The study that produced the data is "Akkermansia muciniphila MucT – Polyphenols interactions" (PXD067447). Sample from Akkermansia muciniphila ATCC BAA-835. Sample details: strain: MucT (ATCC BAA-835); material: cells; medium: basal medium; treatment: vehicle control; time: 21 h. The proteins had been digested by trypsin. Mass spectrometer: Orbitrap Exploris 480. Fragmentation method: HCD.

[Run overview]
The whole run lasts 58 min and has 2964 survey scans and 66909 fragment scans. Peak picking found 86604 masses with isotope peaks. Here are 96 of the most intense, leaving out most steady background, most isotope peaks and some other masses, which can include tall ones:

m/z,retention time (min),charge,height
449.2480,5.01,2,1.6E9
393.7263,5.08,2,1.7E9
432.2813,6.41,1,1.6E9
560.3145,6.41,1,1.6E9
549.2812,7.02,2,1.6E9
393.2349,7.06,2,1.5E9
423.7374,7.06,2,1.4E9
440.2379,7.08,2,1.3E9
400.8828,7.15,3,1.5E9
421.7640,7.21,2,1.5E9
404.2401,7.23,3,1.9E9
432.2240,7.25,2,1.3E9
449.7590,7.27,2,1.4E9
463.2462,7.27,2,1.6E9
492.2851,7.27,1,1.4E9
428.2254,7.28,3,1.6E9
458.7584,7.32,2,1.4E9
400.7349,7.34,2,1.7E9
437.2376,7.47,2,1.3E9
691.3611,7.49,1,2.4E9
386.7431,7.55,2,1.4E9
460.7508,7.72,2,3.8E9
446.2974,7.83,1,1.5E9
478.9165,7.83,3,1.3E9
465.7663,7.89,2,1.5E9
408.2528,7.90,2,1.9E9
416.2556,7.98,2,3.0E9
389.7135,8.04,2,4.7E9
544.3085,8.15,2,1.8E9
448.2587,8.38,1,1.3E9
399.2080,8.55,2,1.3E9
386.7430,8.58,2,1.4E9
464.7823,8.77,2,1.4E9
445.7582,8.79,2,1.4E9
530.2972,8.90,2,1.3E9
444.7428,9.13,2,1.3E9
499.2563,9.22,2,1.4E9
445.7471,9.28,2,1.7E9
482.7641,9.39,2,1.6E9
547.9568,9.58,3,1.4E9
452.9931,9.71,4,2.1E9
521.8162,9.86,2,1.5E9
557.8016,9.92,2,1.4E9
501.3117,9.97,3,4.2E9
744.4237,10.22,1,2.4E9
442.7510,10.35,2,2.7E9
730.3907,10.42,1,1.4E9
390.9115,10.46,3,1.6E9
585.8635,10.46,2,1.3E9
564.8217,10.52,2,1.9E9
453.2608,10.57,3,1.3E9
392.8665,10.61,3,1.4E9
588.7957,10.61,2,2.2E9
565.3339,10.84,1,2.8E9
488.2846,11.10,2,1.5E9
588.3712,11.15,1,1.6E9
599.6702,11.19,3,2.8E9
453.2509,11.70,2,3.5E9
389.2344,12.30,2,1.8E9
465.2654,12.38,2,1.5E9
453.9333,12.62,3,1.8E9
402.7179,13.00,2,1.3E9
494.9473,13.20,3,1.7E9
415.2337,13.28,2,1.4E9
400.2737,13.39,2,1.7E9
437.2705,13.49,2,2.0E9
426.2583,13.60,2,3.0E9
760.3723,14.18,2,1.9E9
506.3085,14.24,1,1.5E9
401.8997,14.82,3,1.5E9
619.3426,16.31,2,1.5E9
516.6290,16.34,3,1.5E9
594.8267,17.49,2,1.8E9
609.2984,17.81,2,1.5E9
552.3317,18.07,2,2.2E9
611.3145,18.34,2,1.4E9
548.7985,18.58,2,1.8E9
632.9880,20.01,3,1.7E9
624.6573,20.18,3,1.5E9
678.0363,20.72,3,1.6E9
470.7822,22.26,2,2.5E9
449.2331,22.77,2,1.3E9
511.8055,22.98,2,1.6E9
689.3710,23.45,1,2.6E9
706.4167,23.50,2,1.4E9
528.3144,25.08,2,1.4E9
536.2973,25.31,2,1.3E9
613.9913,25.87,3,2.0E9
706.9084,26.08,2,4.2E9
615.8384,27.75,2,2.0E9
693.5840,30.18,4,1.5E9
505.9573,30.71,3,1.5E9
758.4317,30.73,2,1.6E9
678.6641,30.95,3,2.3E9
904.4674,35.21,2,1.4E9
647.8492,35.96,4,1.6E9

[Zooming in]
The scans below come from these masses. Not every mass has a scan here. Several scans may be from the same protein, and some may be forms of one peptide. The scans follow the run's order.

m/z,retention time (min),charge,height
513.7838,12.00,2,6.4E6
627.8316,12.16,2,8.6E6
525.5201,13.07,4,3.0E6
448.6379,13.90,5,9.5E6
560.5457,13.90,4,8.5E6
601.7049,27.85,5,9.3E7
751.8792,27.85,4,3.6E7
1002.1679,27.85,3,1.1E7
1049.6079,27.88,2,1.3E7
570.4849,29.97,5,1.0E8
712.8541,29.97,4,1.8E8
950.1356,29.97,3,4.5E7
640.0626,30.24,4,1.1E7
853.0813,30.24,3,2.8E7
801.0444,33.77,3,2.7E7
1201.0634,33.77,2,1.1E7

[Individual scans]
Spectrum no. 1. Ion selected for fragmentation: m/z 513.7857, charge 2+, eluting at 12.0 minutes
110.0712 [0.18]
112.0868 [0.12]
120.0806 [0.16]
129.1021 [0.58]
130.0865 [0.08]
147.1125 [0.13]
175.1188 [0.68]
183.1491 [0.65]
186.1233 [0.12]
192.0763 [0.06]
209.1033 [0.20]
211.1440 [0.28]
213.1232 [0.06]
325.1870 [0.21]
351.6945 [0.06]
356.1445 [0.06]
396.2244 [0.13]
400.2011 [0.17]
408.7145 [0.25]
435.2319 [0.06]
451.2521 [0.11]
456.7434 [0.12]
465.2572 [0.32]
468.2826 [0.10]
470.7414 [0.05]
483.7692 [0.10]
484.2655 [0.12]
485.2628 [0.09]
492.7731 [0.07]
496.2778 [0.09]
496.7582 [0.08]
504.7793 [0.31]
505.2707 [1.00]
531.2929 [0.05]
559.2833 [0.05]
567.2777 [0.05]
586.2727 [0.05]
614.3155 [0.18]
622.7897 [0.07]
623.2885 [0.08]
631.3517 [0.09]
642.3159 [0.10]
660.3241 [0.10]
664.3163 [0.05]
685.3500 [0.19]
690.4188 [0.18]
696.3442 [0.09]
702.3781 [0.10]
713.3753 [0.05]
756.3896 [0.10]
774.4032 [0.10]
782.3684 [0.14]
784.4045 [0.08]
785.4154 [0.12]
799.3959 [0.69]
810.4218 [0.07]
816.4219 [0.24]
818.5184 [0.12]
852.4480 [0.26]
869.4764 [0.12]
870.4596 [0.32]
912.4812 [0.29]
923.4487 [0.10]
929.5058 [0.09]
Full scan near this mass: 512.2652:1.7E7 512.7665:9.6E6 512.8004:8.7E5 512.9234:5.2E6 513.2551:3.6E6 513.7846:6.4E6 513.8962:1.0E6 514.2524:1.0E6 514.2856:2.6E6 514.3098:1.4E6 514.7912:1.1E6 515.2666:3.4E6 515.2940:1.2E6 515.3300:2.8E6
Peak labels: {"y1": 175.1188, "y3": 468.2826, "y5": 702.3781, "y5^2+": 351.6945, "y6": 816.4219, "y6^2+": 408.7145, "y7": 929.5058, "y7^2+": 465.2572, "b2": 211.1440, "b3": 325.1870, "b4": 396.2244, "b5": 559.2833, "b6": 696.3442, "b7": 852.4480, "y3-NH3": 451.2521, "y4-NH3": 614.3155, "y5-NH3": 685.3500, "y6-NH3": 799.3959, "y6-NH3^2+": 400.2011, "y7-NH3": 912.4812, "y7-NH3^2+": 456.7434, "a2": 183.1491, "a5": 531.2929, "precursor-H2O^2+": 504.7793, "precursor-NH3^2+": 505.2707, "imm. H": 110.0712, "imm. R-NH3": 112.0868}
Proposed peptide: PLNAYHRR (firm, 99%)
Protein: KH domain-containing protein (CXT95_09190, A0A2N8HZ16)

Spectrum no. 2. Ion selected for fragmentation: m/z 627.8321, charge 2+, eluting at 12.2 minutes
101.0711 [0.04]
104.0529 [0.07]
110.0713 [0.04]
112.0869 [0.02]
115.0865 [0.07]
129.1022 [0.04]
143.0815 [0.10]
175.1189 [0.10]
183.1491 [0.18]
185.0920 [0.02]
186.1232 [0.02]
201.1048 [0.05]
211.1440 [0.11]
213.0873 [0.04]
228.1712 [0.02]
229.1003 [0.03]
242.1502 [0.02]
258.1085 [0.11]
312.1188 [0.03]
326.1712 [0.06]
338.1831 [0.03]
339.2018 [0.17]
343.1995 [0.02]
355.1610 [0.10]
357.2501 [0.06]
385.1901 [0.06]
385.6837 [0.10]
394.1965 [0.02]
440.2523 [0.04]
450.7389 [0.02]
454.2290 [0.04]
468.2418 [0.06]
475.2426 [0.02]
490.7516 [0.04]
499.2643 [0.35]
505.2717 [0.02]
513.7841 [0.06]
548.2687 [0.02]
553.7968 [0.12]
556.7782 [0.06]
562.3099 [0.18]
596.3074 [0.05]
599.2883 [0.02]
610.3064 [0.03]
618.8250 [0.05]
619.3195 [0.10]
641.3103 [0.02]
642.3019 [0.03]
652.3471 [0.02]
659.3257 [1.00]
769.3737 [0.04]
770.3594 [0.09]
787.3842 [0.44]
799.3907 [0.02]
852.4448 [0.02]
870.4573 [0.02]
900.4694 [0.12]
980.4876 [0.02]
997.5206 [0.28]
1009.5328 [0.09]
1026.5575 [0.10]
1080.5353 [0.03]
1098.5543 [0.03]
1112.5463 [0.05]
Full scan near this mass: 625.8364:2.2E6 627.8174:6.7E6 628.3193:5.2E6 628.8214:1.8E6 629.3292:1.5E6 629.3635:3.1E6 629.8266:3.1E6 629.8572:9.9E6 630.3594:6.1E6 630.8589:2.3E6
Compared with scan 1, this peptide measures about 228.09 Da heavier. Shared peaks include that scan's y1. Moved by the same mass: that scan's b5 to 787.3842 (b7 here), b7 to 1080.5353 (b9 here).
Peak labels: {"y1": 175.1189, "y8": 1026.5575, "y8^2+": 513.7841, "y9^2+": 562.3099, "b2": 229.1003, "b7": 787.3842, "b9": 1080.5353, "y6-NH3": 799.3907, "y8-NH3": 1009.5328, "y8-NH3^2+": 505.2717, "y9-NH3^2+": 553.7968, "b7-H2O": 769.3737, "b7-NH3": 770.3594, "a2": 201.1048, "precursor-H2O^2+": 618.8250, "precursor-NH3^2+": 619.3195, "imm. M": 104.0529, "imm. H": 110.0713, "imm. R-NH3": 112.0869}
Proposed peptide: MPPLNAYHRR (good, 90%)
Protein: KH domain-containing protein (CXT95_09190, A0A2N8HZ16)
Likely co-fragmented peptide: AADPIQPSHYR/2 at m/z 627.82, with b2 143.0815, b3 258.1085, y2 338.1831, b4 355.1610, b5 468.2418, y3 475.2426, b6 596.3074, y5 659.3257, y7 900.4694, y8 997.5206, y9 1112.5463

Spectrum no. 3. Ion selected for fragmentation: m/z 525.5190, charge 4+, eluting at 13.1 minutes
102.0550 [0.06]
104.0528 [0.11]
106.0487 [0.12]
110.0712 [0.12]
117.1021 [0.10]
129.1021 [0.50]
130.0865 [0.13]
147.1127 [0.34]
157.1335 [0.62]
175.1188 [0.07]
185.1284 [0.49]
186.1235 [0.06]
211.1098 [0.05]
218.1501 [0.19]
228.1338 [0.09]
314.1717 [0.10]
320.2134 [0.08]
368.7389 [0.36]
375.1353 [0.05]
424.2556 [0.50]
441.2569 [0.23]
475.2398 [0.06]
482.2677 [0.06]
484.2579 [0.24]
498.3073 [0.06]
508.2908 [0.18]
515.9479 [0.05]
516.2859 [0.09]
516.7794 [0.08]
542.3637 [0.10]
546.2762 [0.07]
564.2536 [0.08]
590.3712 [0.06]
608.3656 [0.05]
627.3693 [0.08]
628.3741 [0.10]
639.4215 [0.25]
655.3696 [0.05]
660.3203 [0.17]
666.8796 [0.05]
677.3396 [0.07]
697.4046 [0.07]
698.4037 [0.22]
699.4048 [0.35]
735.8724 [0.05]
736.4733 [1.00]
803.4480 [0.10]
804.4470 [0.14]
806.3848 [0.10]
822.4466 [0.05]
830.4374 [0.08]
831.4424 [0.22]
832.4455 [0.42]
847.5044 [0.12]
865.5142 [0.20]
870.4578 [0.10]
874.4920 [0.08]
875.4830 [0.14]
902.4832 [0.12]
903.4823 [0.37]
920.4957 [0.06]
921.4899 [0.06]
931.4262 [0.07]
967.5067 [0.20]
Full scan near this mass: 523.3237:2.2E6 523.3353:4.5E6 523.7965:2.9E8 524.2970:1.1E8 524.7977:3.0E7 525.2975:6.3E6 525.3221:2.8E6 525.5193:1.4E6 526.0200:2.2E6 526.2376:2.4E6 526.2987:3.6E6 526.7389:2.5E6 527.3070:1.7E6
Peak labels: {"y1": 175.1188, "y3": 475.2398, "y4": 546.2762, "y5": 660.3203, "y7": 870.4578, "y8": 967.5067, "y8^2+": 484.2579, "y12^2+": 735.8724, "b2": 228.1338, "b2-NH3": 211.1098, "imm. E": 102.0550, "imm. M": 104.0528, "imm. H": 110.0712}
Proposed peptide: VQESGKPMKM(ox)PPLNAYHR (tentative, 50%); else VQESGKPM(ox)KMPPLNAYHR (tentative, 40%)
The site of the modification is ambiguous.
Protein: KH domain-containing protein (CXT95_09190, A0A2N8HZ16)
Likely co-fragmented peptide: AIEPPPGIKK/2 at m/z 525.32, with y1 147.1127, b2 185.1284, b3 314.1717, y5 542.3637, y6 639.4215, y7 736.4733, y8 865.5142

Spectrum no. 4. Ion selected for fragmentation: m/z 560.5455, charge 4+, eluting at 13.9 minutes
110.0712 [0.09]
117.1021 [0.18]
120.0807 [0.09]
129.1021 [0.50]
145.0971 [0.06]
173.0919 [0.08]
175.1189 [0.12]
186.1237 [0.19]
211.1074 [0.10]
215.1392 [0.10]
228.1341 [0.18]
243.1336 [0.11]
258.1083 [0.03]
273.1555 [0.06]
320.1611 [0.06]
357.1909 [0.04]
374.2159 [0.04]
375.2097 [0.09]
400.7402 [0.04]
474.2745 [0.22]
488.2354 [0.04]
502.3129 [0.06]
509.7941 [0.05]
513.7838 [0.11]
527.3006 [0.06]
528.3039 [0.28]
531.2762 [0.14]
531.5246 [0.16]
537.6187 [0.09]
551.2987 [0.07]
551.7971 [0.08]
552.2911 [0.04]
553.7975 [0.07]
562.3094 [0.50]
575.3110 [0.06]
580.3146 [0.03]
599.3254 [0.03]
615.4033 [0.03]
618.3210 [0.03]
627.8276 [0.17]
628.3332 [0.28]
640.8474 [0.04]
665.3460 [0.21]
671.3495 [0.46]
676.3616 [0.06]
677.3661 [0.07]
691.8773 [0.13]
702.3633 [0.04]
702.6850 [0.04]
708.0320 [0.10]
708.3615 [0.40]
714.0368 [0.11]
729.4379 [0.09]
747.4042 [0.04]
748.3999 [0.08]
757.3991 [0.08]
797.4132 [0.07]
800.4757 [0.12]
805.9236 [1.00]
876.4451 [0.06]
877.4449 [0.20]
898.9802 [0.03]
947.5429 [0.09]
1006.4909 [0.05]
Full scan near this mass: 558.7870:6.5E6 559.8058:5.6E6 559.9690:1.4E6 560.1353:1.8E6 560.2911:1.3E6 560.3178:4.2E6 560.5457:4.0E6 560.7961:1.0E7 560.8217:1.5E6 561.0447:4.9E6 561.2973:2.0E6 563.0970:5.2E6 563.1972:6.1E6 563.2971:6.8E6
Compared with scan 2, this peptide measures about 984.50 Da heavier. Shared peaks include scan 2's y1, y8^2+ and y9^2+.
Peak labels: {"y1": 175.1189, "y8^2+": 513.7838, "y9^2+": 562.3094, "y9^3+": 375.2097, "y10^2+": 627.8276, "y11^2+": 691.8773, "y12^2+": 757.3991, "y13^2+": 805.9236, "y13^3+": 537.6187, "y14^3+": 580.3146, "y15^3+": 599.3254, "y16^3+": 628.3332, "y17^3+": 671.3495, "y18^3+": 714.0368, "b2": 228.1341, "y9-NH3^2+": 553.7975, "y13-NH3^2+": 797.4132, "b2-NH3": 211.1074, "b7-H2O": 708.3615, "b16-H2O^2+": 877.4449, "internal GK": 186.1237, "internal QE": 258.1083, "internal SGK": 273.1555, "internal PMKM": 488.2354, "imm. H": 110.0712}
Proposed peptide: VQESGKPMKMPPLNAYHRR (firm, 99%)
Protein: KH domain-containing protein (CXT95_09190, A0A2N8HZ16)

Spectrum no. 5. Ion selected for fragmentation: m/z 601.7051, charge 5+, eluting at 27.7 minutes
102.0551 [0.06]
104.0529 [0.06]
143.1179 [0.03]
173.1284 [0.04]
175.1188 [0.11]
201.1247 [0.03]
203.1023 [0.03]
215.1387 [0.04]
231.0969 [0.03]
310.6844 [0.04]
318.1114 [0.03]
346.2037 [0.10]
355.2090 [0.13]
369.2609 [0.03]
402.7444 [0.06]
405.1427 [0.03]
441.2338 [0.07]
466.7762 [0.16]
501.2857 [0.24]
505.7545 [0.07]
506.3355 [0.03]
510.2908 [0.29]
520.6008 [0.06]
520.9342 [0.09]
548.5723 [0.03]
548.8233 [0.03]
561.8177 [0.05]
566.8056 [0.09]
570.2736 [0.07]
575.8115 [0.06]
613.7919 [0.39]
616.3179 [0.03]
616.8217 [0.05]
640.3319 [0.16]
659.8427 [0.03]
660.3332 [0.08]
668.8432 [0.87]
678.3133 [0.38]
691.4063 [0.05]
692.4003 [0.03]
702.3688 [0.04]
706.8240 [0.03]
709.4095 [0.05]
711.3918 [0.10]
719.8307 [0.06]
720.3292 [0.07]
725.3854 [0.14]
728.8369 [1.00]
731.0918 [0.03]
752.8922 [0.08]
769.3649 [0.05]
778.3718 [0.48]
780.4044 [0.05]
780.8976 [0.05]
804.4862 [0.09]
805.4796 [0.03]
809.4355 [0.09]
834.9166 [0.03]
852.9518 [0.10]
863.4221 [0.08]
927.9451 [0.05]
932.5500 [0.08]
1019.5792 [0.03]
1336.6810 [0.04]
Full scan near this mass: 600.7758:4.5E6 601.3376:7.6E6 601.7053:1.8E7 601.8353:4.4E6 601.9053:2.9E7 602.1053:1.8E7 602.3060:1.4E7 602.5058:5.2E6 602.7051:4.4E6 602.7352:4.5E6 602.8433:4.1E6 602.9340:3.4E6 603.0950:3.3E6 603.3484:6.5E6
Peak labels: {"y1": 175.1188, "y5": 709.4095, "y5^2+": 355.2090, "y7^2+": 441.2338, "y8^2+": 505.7545, "y9^2+": 570.2736, "y10^2+": 613.7919, "y11^2+": 678.3133, "y12^2+": 728.8369, "y13^2+": 778.3718, "y14^2+": 834.9166, "y15^2+": 863.4221, "y16^2+": 927.9451, "b3": 369.2609, "b5^2+": 310.6844, "b6": 691.4063, "b6^2+": 346.2037, "b7": 804.4862, "b7^2+": 402.7444, "b8": 932.5500, "b8^2+": 466.7762, "b9": 1019.5792, "b9^2+": 510.2908, "b10^2+": 575.8115, "b11^2+": 640.3319, "b12": 1336.6810, "b12^2+": 668.8432, "b13^2+": 725.3854, "y12-H2O^2+": 719.8307, "y12-NH3^2+": 720.3292, "y13-H2O^2+": 769.3649, "b9-H2O^2+": 501.2857, "b10-H2O^2+": 566.8056, "b12-H2O^2+": 659.8427, "b12-NH3^2+": 660.3332, "internal VT-CO": 173.1284, "internal VT": 201.1247, "internal TE-CO": 203.1023, "internal TE": 231.0969, "internal MEG": 318.1114, "internal SMEG": 405.1427, "imm. E": 102.0551, "imm. M": 104.0529}
Proposed peptide: RLVHNALQSMEGIVTESEEGDSRYKR (firm, 99%)
Protein: KH domain-containing protein (CXT95_09190, A0A2N8HZ16)

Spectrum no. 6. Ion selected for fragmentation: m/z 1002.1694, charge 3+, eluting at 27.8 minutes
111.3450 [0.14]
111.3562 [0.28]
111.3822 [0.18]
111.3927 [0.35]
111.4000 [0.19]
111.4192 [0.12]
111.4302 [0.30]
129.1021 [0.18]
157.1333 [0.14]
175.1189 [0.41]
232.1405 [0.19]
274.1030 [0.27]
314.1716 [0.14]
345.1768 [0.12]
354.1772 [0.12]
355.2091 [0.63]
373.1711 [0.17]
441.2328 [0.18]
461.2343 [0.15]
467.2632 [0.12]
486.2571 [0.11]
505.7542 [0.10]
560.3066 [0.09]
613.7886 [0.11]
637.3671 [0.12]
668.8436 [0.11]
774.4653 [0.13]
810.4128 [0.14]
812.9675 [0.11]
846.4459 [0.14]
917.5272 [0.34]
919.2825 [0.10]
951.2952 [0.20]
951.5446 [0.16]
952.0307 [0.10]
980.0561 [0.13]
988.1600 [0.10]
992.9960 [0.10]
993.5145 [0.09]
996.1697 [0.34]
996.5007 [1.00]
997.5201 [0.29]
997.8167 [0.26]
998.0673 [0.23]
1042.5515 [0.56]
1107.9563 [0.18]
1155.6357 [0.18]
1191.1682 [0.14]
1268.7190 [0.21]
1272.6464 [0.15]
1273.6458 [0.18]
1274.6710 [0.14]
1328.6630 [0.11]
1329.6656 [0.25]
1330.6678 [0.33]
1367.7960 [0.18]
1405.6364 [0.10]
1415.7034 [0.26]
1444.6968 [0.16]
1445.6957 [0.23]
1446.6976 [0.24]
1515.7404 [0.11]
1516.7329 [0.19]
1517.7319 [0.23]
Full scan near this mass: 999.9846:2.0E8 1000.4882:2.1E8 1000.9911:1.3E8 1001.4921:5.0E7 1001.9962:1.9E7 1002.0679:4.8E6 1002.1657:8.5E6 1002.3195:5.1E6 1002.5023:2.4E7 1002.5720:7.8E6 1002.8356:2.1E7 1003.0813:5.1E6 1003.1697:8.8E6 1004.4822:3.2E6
The same neutral mass as scan 5, in a different charge state and at about the same time. Recurring here: scan 5's b12^2+, y1, y5^2+, y7^2+, y8^2+ and y10^2+.
Peak labels: {"y1": 175.1189, "y5^2+": 355.2091, "y7^2+": 441.2328, "y8^2+": 505.7542, "y10^2+": 613.7886, "b12^2+": 668.8436, "b25^2+": 1415.7034, "precursor-H2O^3+": 996.1697, "precursor-NH3^3+": 996.5007}
Proposed peptide: RLVHNALQSMEGIVTESEEGDSRYKR (tentative, 60%)
Protein: KH domain-containing protein (CXT95_09190, A0A2N8HZ16), if the peptide is right
Likely co-fragmented peptide: VAPQQIVIIPVTPKEESR/2 at m/z 1002.58, with b6 637.3671, y9 1042.5515, y10 1155.6357, y11 1268.7190, y12 1367.7960

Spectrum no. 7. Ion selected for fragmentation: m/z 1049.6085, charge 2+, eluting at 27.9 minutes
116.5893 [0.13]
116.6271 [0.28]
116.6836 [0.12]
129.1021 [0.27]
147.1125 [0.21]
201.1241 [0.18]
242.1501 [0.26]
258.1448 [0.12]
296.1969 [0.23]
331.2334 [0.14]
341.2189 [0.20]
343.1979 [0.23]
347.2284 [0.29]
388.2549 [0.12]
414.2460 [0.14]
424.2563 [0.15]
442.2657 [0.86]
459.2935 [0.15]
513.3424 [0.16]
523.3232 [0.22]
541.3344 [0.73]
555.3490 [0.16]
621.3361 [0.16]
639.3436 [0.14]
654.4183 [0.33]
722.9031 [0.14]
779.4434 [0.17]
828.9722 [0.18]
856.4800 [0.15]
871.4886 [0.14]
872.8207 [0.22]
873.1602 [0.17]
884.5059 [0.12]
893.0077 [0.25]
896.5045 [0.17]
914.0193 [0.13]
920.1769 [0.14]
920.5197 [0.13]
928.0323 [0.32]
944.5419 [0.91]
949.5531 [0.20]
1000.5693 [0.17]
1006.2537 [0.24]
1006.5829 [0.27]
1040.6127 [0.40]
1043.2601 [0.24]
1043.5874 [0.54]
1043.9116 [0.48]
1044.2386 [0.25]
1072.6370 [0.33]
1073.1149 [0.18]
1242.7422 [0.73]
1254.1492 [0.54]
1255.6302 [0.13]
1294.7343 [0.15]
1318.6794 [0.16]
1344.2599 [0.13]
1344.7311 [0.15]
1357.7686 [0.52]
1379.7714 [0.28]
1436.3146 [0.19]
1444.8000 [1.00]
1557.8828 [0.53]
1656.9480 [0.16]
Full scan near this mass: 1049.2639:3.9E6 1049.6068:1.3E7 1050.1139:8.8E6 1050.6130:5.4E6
Peak labels: nothing assigned
Proposed peptide: no confident match
Part of the spectrum fits: VTLQVISNGLKPAQTTVTVK/2 at m/z 1049.12, with y1 147.1125, b2 201.1241, y3 347.2284, b4 442.2657, b5 541.3344, b6 654.4183, y9 944.5419, y10 1072.6370, y12 1242.7422

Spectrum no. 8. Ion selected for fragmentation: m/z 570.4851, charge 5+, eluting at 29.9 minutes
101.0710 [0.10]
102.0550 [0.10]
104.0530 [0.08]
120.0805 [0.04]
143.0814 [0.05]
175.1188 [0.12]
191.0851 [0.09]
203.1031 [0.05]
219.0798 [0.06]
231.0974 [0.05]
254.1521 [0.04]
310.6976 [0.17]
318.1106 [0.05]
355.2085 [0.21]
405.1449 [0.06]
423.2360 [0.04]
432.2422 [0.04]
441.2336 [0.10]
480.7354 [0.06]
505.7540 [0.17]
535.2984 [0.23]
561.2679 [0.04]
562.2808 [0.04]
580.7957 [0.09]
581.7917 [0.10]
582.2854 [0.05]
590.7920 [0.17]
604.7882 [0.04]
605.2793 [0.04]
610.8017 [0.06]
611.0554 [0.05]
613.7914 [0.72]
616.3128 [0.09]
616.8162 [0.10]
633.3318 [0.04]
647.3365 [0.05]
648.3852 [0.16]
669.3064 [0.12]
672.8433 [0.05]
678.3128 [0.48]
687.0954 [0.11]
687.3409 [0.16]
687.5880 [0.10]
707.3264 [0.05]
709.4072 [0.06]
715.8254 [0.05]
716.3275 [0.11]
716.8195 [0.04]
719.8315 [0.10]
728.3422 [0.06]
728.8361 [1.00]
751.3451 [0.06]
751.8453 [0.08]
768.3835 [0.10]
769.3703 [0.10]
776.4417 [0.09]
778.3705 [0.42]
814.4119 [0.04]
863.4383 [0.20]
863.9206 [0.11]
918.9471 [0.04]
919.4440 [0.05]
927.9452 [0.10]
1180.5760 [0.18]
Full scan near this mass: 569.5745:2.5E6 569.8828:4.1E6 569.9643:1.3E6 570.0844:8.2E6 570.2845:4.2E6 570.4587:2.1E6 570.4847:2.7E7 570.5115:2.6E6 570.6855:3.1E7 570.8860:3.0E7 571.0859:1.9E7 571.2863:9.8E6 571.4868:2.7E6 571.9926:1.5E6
Against scan 5, the neutral mass is about 156.10 Da lighter. The peaks in common include that scan's y5^2+, y7^2+, y8^2+, y10^2+, y11^2+, y12^2+, y13^2+ and y16^2+. Moved by the same mass, divided by the ion's charge: that scan's b6 to 535.2984 (b5 here), b7 to 648.3852 (b6 here), b8 to 776.4417 (b7 here), b9^2+ to 432.2422 (b8^2+ here), b11^2+ to 562.2808 (b10^2+ here).
Peak labels: {"y1": 175.1188, "y5": 709.4072, "y5^2+": 355.2085, "y7^2+": 441.2336, "y8^2+": 505.7540, "y10^2+": 613.7914, "y11^2+": 678.3128, "y12^2+": 728.8361, "y13^2+": 778.3705, "y16^2+": 927.9452, "b5": 535.2984, "b6": 648.3852, "b7": 776.4417, "b8^2+": 432.2422, "b10^2+": 562.2808, "b11": 1180.5760, "b11^2+": 590.7920, "b12^2+": 647.3365, "y9-H2O^2+": 561.2679, "y10-H2O^2+": 604.7882, "y10-NH3^2+": 605.2793, "y11-H2O^2+": 669.3064, "y12-H2O^2+": 719.8315, "y13-H2O^2+": 769.3703, "y16-H2O^2+": 918.9471, "b8-H2O^2+": 423.2360, "b11-H2O^2+": 581.7917, "internal SM-CO": 191.0851, "internal TE-CO": 203.1031, "internal SM": 219.0798, "internal TE": 231.0974, "internal MEG": 318.1106, "internal SMEG": 405.1449, "imm. Q": 101.0710, "imm. E": 102.0550, "imm. M": 104.0530, "y16-H2O^2+ M+1": 919.4440}
Proposed peptide: LVHNALQSMEGIVTESEEGDSRYKR (firm, 99%)
Protein: KH domain-containing protein (CXT95_09190, A0A2N8HZ16)

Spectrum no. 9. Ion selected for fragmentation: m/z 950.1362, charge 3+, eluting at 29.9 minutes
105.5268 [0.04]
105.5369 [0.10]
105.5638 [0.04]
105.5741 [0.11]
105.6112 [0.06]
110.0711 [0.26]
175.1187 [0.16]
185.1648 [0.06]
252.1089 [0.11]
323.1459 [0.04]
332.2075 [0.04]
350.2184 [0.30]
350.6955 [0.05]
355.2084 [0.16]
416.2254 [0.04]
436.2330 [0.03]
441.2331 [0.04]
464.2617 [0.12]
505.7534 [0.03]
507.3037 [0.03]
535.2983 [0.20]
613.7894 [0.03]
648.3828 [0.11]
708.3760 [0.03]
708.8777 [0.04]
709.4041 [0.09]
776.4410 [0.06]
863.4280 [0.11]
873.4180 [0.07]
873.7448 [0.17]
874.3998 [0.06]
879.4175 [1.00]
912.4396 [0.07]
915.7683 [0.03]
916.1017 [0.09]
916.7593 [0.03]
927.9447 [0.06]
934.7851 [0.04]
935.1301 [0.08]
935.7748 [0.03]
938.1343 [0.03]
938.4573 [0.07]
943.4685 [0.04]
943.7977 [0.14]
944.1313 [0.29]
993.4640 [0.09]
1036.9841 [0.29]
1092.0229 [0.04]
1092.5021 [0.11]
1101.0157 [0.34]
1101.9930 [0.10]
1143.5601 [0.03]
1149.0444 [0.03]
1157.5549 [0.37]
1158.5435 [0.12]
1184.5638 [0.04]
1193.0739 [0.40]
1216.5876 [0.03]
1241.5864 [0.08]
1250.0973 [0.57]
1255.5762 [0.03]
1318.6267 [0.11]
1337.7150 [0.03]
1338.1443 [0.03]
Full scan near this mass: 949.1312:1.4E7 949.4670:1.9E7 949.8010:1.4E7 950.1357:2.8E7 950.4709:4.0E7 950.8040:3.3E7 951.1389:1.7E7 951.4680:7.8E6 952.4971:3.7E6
Same neutral mass as scan 8, at another charge and at about the same time. Shared peaks include scan 8's b7, y1, y5, y5^2+, y7^2+, y8^2+, y10^2+ and y16^2+.
Peak labels: {"y1": 175.1187, "y5": 709.4041, "y5^2+": 355.2084, "y7^2+": 441.2331, "y8^2+": 505.7534, "y10^2+": 613.7894, "y15^2+": 863.4280, "y16^2+": 927.9447, "y17^2+": 993.4640, "y18^2+": 1036.9841, "y19^2+": 1101.0157, "y20^2+": 1157.5549, "y21^2+": 1193.0739, "y22^2+": 1250.0973, "y23^2+": 1318.6267, "y23^3+": 879.4175, "y24^3+": 912.4396, "b3": 350.2184, "b4": 464.2617, "b5": 535.2983, "b6": 648.3828, "b7": 776.4410, "y19-NH3^2+": 1092.5021, "y20-NH3^2+": 1149.0444, "y21-NH3^2+": 1184.5638, "y22-NH3^2+": 1241.5864, "b3-H2O": 332.2075, "a2": 185.1648, "a5": 507.3037, "precursor-H2O^3+": 944.1313, "internal HN": 252.1089, "internal HNA": 323.1459, "internal HNAL": 436.2330, "imm. H": 110.0711}
Proposed peptide: LVHNALQSMEGIVTESEEGDSRYKR (firm, 99%)
Protein: KH domain-containing protein (CXT95_09190, A0A2N8HZ16)

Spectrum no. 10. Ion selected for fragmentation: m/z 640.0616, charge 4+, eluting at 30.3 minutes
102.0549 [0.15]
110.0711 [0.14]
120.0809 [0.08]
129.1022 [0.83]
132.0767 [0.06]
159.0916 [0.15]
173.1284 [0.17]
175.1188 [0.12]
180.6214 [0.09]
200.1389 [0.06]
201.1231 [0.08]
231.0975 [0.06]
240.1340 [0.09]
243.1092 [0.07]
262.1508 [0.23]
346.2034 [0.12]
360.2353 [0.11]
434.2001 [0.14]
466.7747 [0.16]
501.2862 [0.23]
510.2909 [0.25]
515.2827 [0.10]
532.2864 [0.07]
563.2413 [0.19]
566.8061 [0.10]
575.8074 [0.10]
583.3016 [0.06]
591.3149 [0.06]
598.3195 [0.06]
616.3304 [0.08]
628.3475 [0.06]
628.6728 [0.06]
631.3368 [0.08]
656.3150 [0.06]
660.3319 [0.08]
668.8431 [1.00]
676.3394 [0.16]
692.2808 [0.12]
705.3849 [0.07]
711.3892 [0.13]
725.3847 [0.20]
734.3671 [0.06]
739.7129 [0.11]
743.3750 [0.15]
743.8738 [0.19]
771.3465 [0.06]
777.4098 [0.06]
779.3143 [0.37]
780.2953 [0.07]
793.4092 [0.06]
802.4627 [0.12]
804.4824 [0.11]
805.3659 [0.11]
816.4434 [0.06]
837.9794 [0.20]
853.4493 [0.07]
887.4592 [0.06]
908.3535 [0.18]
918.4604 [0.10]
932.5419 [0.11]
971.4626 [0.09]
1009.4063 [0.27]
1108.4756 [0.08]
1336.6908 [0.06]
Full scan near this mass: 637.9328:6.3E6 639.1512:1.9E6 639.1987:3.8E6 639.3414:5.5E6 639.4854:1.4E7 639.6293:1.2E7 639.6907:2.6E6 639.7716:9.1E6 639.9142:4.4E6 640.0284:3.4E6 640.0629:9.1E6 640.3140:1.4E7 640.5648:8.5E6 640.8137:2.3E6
Relative to scan 5, this peptide measures about 447.27 Da lighter. Shared peaks include scan 5's b7, b8, b8^2+, b9^2+, b10^2+, b12^2+, b13^2+ and y1.
Peak labels: {"y1": 175.1188, "y2": 262.1508, "y4": 434.2001, "y5": 563.2413, "y6": 692.2808, "y7": 779.3143, "y8": 908.3535, "y9": 1009.4063, "y10": 1108.4756, "b6^2+": 346.2034, "b7": 804.4824, "b8": 932.5419, "b8^2+": 466.7747, "b9^2+": 510.2909, "b10^2+": 575.8074, "b12^2+": 668.8431, "b13^2+": 725.3847, "b9-H2O^2+": 501.2862, "b10-H2O^2+": 566.8061, "b12-NH3^2+": 660.3319, "b15-H2O^2+": 816.4434, "internal VT-CO": 173.1284, "internal VT": 201.1231, "internal TE": 231.0975, "imm. E": 102.0549, "imm. H": 110.0711}
Proposed peptide: RLVHNALQSMEGIVTESEEGDSR (firm, 99%)
Protein: KH domain-containing protein (CXT95_09190, A0A2N8HZ16)

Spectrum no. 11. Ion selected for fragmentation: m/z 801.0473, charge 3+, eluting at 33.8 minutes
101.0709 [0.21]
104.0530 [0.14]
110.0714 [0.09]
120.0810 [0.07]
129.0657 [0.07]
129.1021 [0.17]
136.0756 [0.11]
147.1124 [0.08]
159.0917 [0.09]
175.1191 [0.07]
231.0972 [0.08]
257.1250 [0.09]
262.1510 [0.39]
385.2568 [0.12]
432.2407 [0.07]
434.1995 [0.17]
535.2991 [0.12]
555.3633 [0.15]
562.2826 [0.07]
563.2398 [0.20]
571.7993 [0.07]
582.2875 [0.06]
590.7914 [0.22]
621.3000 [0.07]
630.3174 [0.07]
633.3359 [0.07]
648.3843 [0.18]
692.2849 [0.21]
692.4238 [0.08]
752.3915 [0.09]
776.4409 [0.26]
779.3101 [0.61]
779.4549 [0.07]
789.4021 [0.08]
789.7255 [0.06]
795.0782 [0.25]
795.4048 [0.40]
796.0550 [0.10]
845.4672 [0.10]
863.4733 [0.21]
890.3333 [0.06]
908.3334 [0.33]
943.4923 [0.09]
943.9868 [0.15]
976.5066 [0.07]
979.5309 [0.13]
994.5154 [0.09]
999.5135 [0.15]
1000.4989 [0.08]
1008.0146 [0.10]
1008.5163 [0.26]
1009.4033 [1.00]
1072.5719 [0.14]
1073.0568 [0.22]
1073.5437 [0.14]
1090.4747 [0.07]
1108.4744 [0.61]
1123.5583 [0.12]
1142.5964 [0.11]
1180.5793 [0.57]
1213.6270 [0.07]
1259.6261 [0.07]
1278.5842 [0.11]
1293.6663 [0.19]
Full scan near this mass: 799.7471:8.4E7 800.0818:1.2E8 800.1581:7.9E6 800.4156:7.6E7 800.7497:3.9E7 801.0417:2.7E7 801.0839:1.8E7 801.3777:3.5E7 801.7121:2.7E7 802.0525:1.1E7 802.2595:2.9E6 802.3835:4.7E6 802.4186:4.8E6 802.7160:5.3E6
Compared with scan 10, this peptide measures about 156.10 Da lighter. Shared peaks include scan 10's y1, y2, y4, y5, y6, y7, y9 and y10. Moved by the same mass, divided by the ion's charge: that scan's b7 to 648.3843 (b6 here), b8 to 776.4409 (b7 here), b9^2+ to 432.2407 (b8^2+ here), b12^2+ to 590.7914 (b11^2+ here).
Peak labels: {"y1": 175.1191, "y2": 262.1510, "y4": 434.1995, "y5": 563.2398, "y6": 692.2849, "y7": 779.3101, "y9": 1009.4033, "y10": 1108.4744, "y12": 1278.5842, "b5": 535.2991, "b6": 648.3843, "b7": 776.4409, "b8": 863.4733, "b8^2+": 432.2407, "b9": 994.5154, "b10": 1123.5583, "b10^2+": 562.2826, "b11": 1180.5793, "b11^2+": 590.7914, "b12": 1293.6663, "y10-H2O": 1090.4747, "b8-H2O": 845.4672, "b9-H2O": 976.5066, "internal TE": 231.0972, "imm. Q": 101.0709, "imm. M": 104.0530, "imm. H": 110.0714}
Proposed peptide: LVHNALQSMEGIVTESEEGDSR (firm, 99%)
Protein: KH domain-containing protein (CXT95_09190, A0A2N8HZ16)

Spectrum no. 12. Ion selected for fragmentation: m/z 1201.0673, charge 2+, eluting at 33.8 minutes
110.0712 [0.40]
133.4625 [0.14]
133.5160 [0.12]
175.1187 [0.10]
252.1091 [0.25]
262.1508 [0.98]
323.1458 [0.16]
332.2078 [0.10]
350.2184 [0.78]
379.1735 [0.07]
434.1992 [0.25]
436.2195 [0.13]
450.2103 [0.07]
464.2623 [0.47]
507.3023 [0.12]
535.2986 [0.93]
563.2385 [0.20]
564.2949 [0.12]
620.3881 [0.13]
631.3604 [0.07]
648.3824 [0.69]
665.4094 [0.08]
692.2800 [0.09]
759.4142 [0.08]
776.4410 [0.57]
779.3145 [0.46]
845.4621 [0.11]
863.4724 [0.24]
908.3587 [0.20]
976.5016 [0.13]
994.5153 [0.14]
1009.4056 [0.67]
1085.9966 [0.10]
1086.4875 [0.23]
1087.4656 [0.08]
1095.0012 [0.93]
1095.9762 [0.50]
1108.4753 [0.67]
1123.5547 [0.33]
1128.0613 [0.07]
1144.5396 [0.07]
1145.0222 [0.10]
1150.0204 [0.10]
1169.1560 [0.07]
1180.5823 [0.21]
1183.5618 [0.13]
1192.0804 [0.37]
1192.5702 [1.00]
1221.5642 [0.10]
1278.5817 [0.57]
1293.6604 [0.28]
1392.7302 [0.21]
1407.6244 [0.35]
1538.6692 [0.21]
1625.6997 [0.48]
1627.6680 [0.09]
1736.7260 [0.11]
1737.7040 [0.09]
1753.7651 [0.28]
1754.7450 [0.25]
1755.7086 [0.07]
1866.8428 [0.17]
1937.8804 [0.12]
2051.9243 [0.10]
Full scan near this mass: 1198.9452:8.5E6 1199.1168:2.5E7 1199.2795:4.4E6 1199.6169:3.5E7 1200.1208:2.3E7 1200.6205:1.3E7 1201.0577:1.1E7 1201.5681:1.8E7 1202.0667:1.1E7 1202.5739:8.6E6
Same neutral mass as scan 11, in a different charge state and at about the same time. The peaks in common include that scan's y2, y4, y5, y6, y7, y9, y10 and y12.
Peak labels: {"y1": 175.1187, "y2": 262.1508, "y4": 434.1992, "y5": 563.2385, "y6": 692.2800, "y7": 779.3145, "y8": 908.3587, "y9": 1009.4056, "y10": 1108.4753, "y11": 1221.5642, "y12": 1278.5817, "y13": 1407.6244, "y14": 1538.6692, "y15": 1625.6997, "y16": 1753.7651, "y17": 1866.8428, "y18": 1937.8804, "y19": 2051.9243, "y20^2+": 1095.0012, "b3": 350.2184, "b4": 464.2623, "b5": 535.2986, "b6": 648.3824, "b7": 776.4410, "b8": 863.4724, "b9": 994.5153, "b10": 1123.5547, "b11": 1180.5823, "b12": 1293.6604, "b13": 1392.7302, "y16-NH3": 1736.7260, "y20-H2O^2+": 1085.9966, "y20-NH3^2+": 1086.4875, "b3-H2O": 332.2078, "b6-NH3": 631.3604, "b7-NH3": 759.4142, "b8-H2O": 845.4621, "b9-H2O": 976.5016, "a5": 507.3023, "a6": 620.3881, "internal HN": 252.1091, "internal HNA": 323.1458, "imm. H": 110.0712}
Proposed peptide: LVHNALQSMEGIVTESEEGDSR (firm, 99%)
Protein: KH domain-containing protein (CXT95_09190, A0A2N8HZ16)

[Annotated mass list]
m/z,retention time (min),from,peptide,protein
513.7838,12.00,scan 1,PLNAYHRR,KH domain-containing protein (A0A2N8HZ16)
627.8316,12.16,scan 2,MPPLNAYHRR,KH domain-containing protein (A0A2N8HZ16)
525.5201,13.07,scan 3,VQESGKPMKM(ox)PPLNAYHR (site uncertain),KH domain-containing protein (A0A2N8HZ16)
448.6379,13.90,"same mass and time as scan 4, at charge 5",VQESGKPMKMPPLNAYHRR,KH domain-containing protein (A0A2N8HZ16)
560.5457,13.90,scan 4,VQESGKPMKMPPLNAYHRR,KH domain-containing protein (A0A2N8HZ16)
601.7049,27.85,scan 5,RLVHNALQSMEGIVTESEEGDSRYKR,KH domain-containing protein (A0A2N8HZ16)
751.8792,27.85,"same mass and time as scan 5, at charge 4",RLVHNALQSMEGIVTESEEGDSRYKR,KH domain-containing protein (A0A2N8HZ16)
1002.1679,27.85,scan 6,RLVHNALQSMEGIVTESEEGDSRYKR (uncertain),"KH domain-containing protein (A0A2N8HZ16), if the peptide is right"
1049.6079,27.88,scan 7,unassigned,-
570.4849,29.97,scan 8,LVHNALQSMEGIVTESEEGDSRYKR,KH domain-containing protein (A0A2N8HZ16)
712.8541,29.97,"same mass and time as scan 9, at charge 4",LVHNALQSMEGIVTESEEGDSRYKR,KH domain-containing protein (A0A2N8HZ16)
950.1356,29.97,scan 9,LVHNALQSMEGIVTESEEGDSRYKR,KH domain-containing protein (A0A2N8HZ16)
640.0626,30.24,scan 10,RLVHNALQSMEGIVTESEEGDSR,KH domain-containing protein (A0A2N8HZ16)
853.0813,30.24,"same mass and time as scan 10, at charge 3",RLVHNALQSMEGIVTESEEGDSR,KH domain-containing protein (A0A2N8HZ16)
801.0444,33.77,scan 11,LVHNALQSMEGIVTESEEGDSR,KH domain-containing protein (A0A2N8HZ16)
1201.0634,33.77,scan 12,LVHNALQSMEGIVTESEEGDSR,KH domain-containing protein (A0A2N8HZ16)

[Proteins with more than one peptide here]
- Scans 1, 2, 3, 4, 5, 8, 9, 10, 11 and 12: 8 peptides of KH domain-containing protein (CXT95_09190, A0A2N8HZ16). These scans cover residues 100-143 of its 149 residues. Scan 6 may belong here too.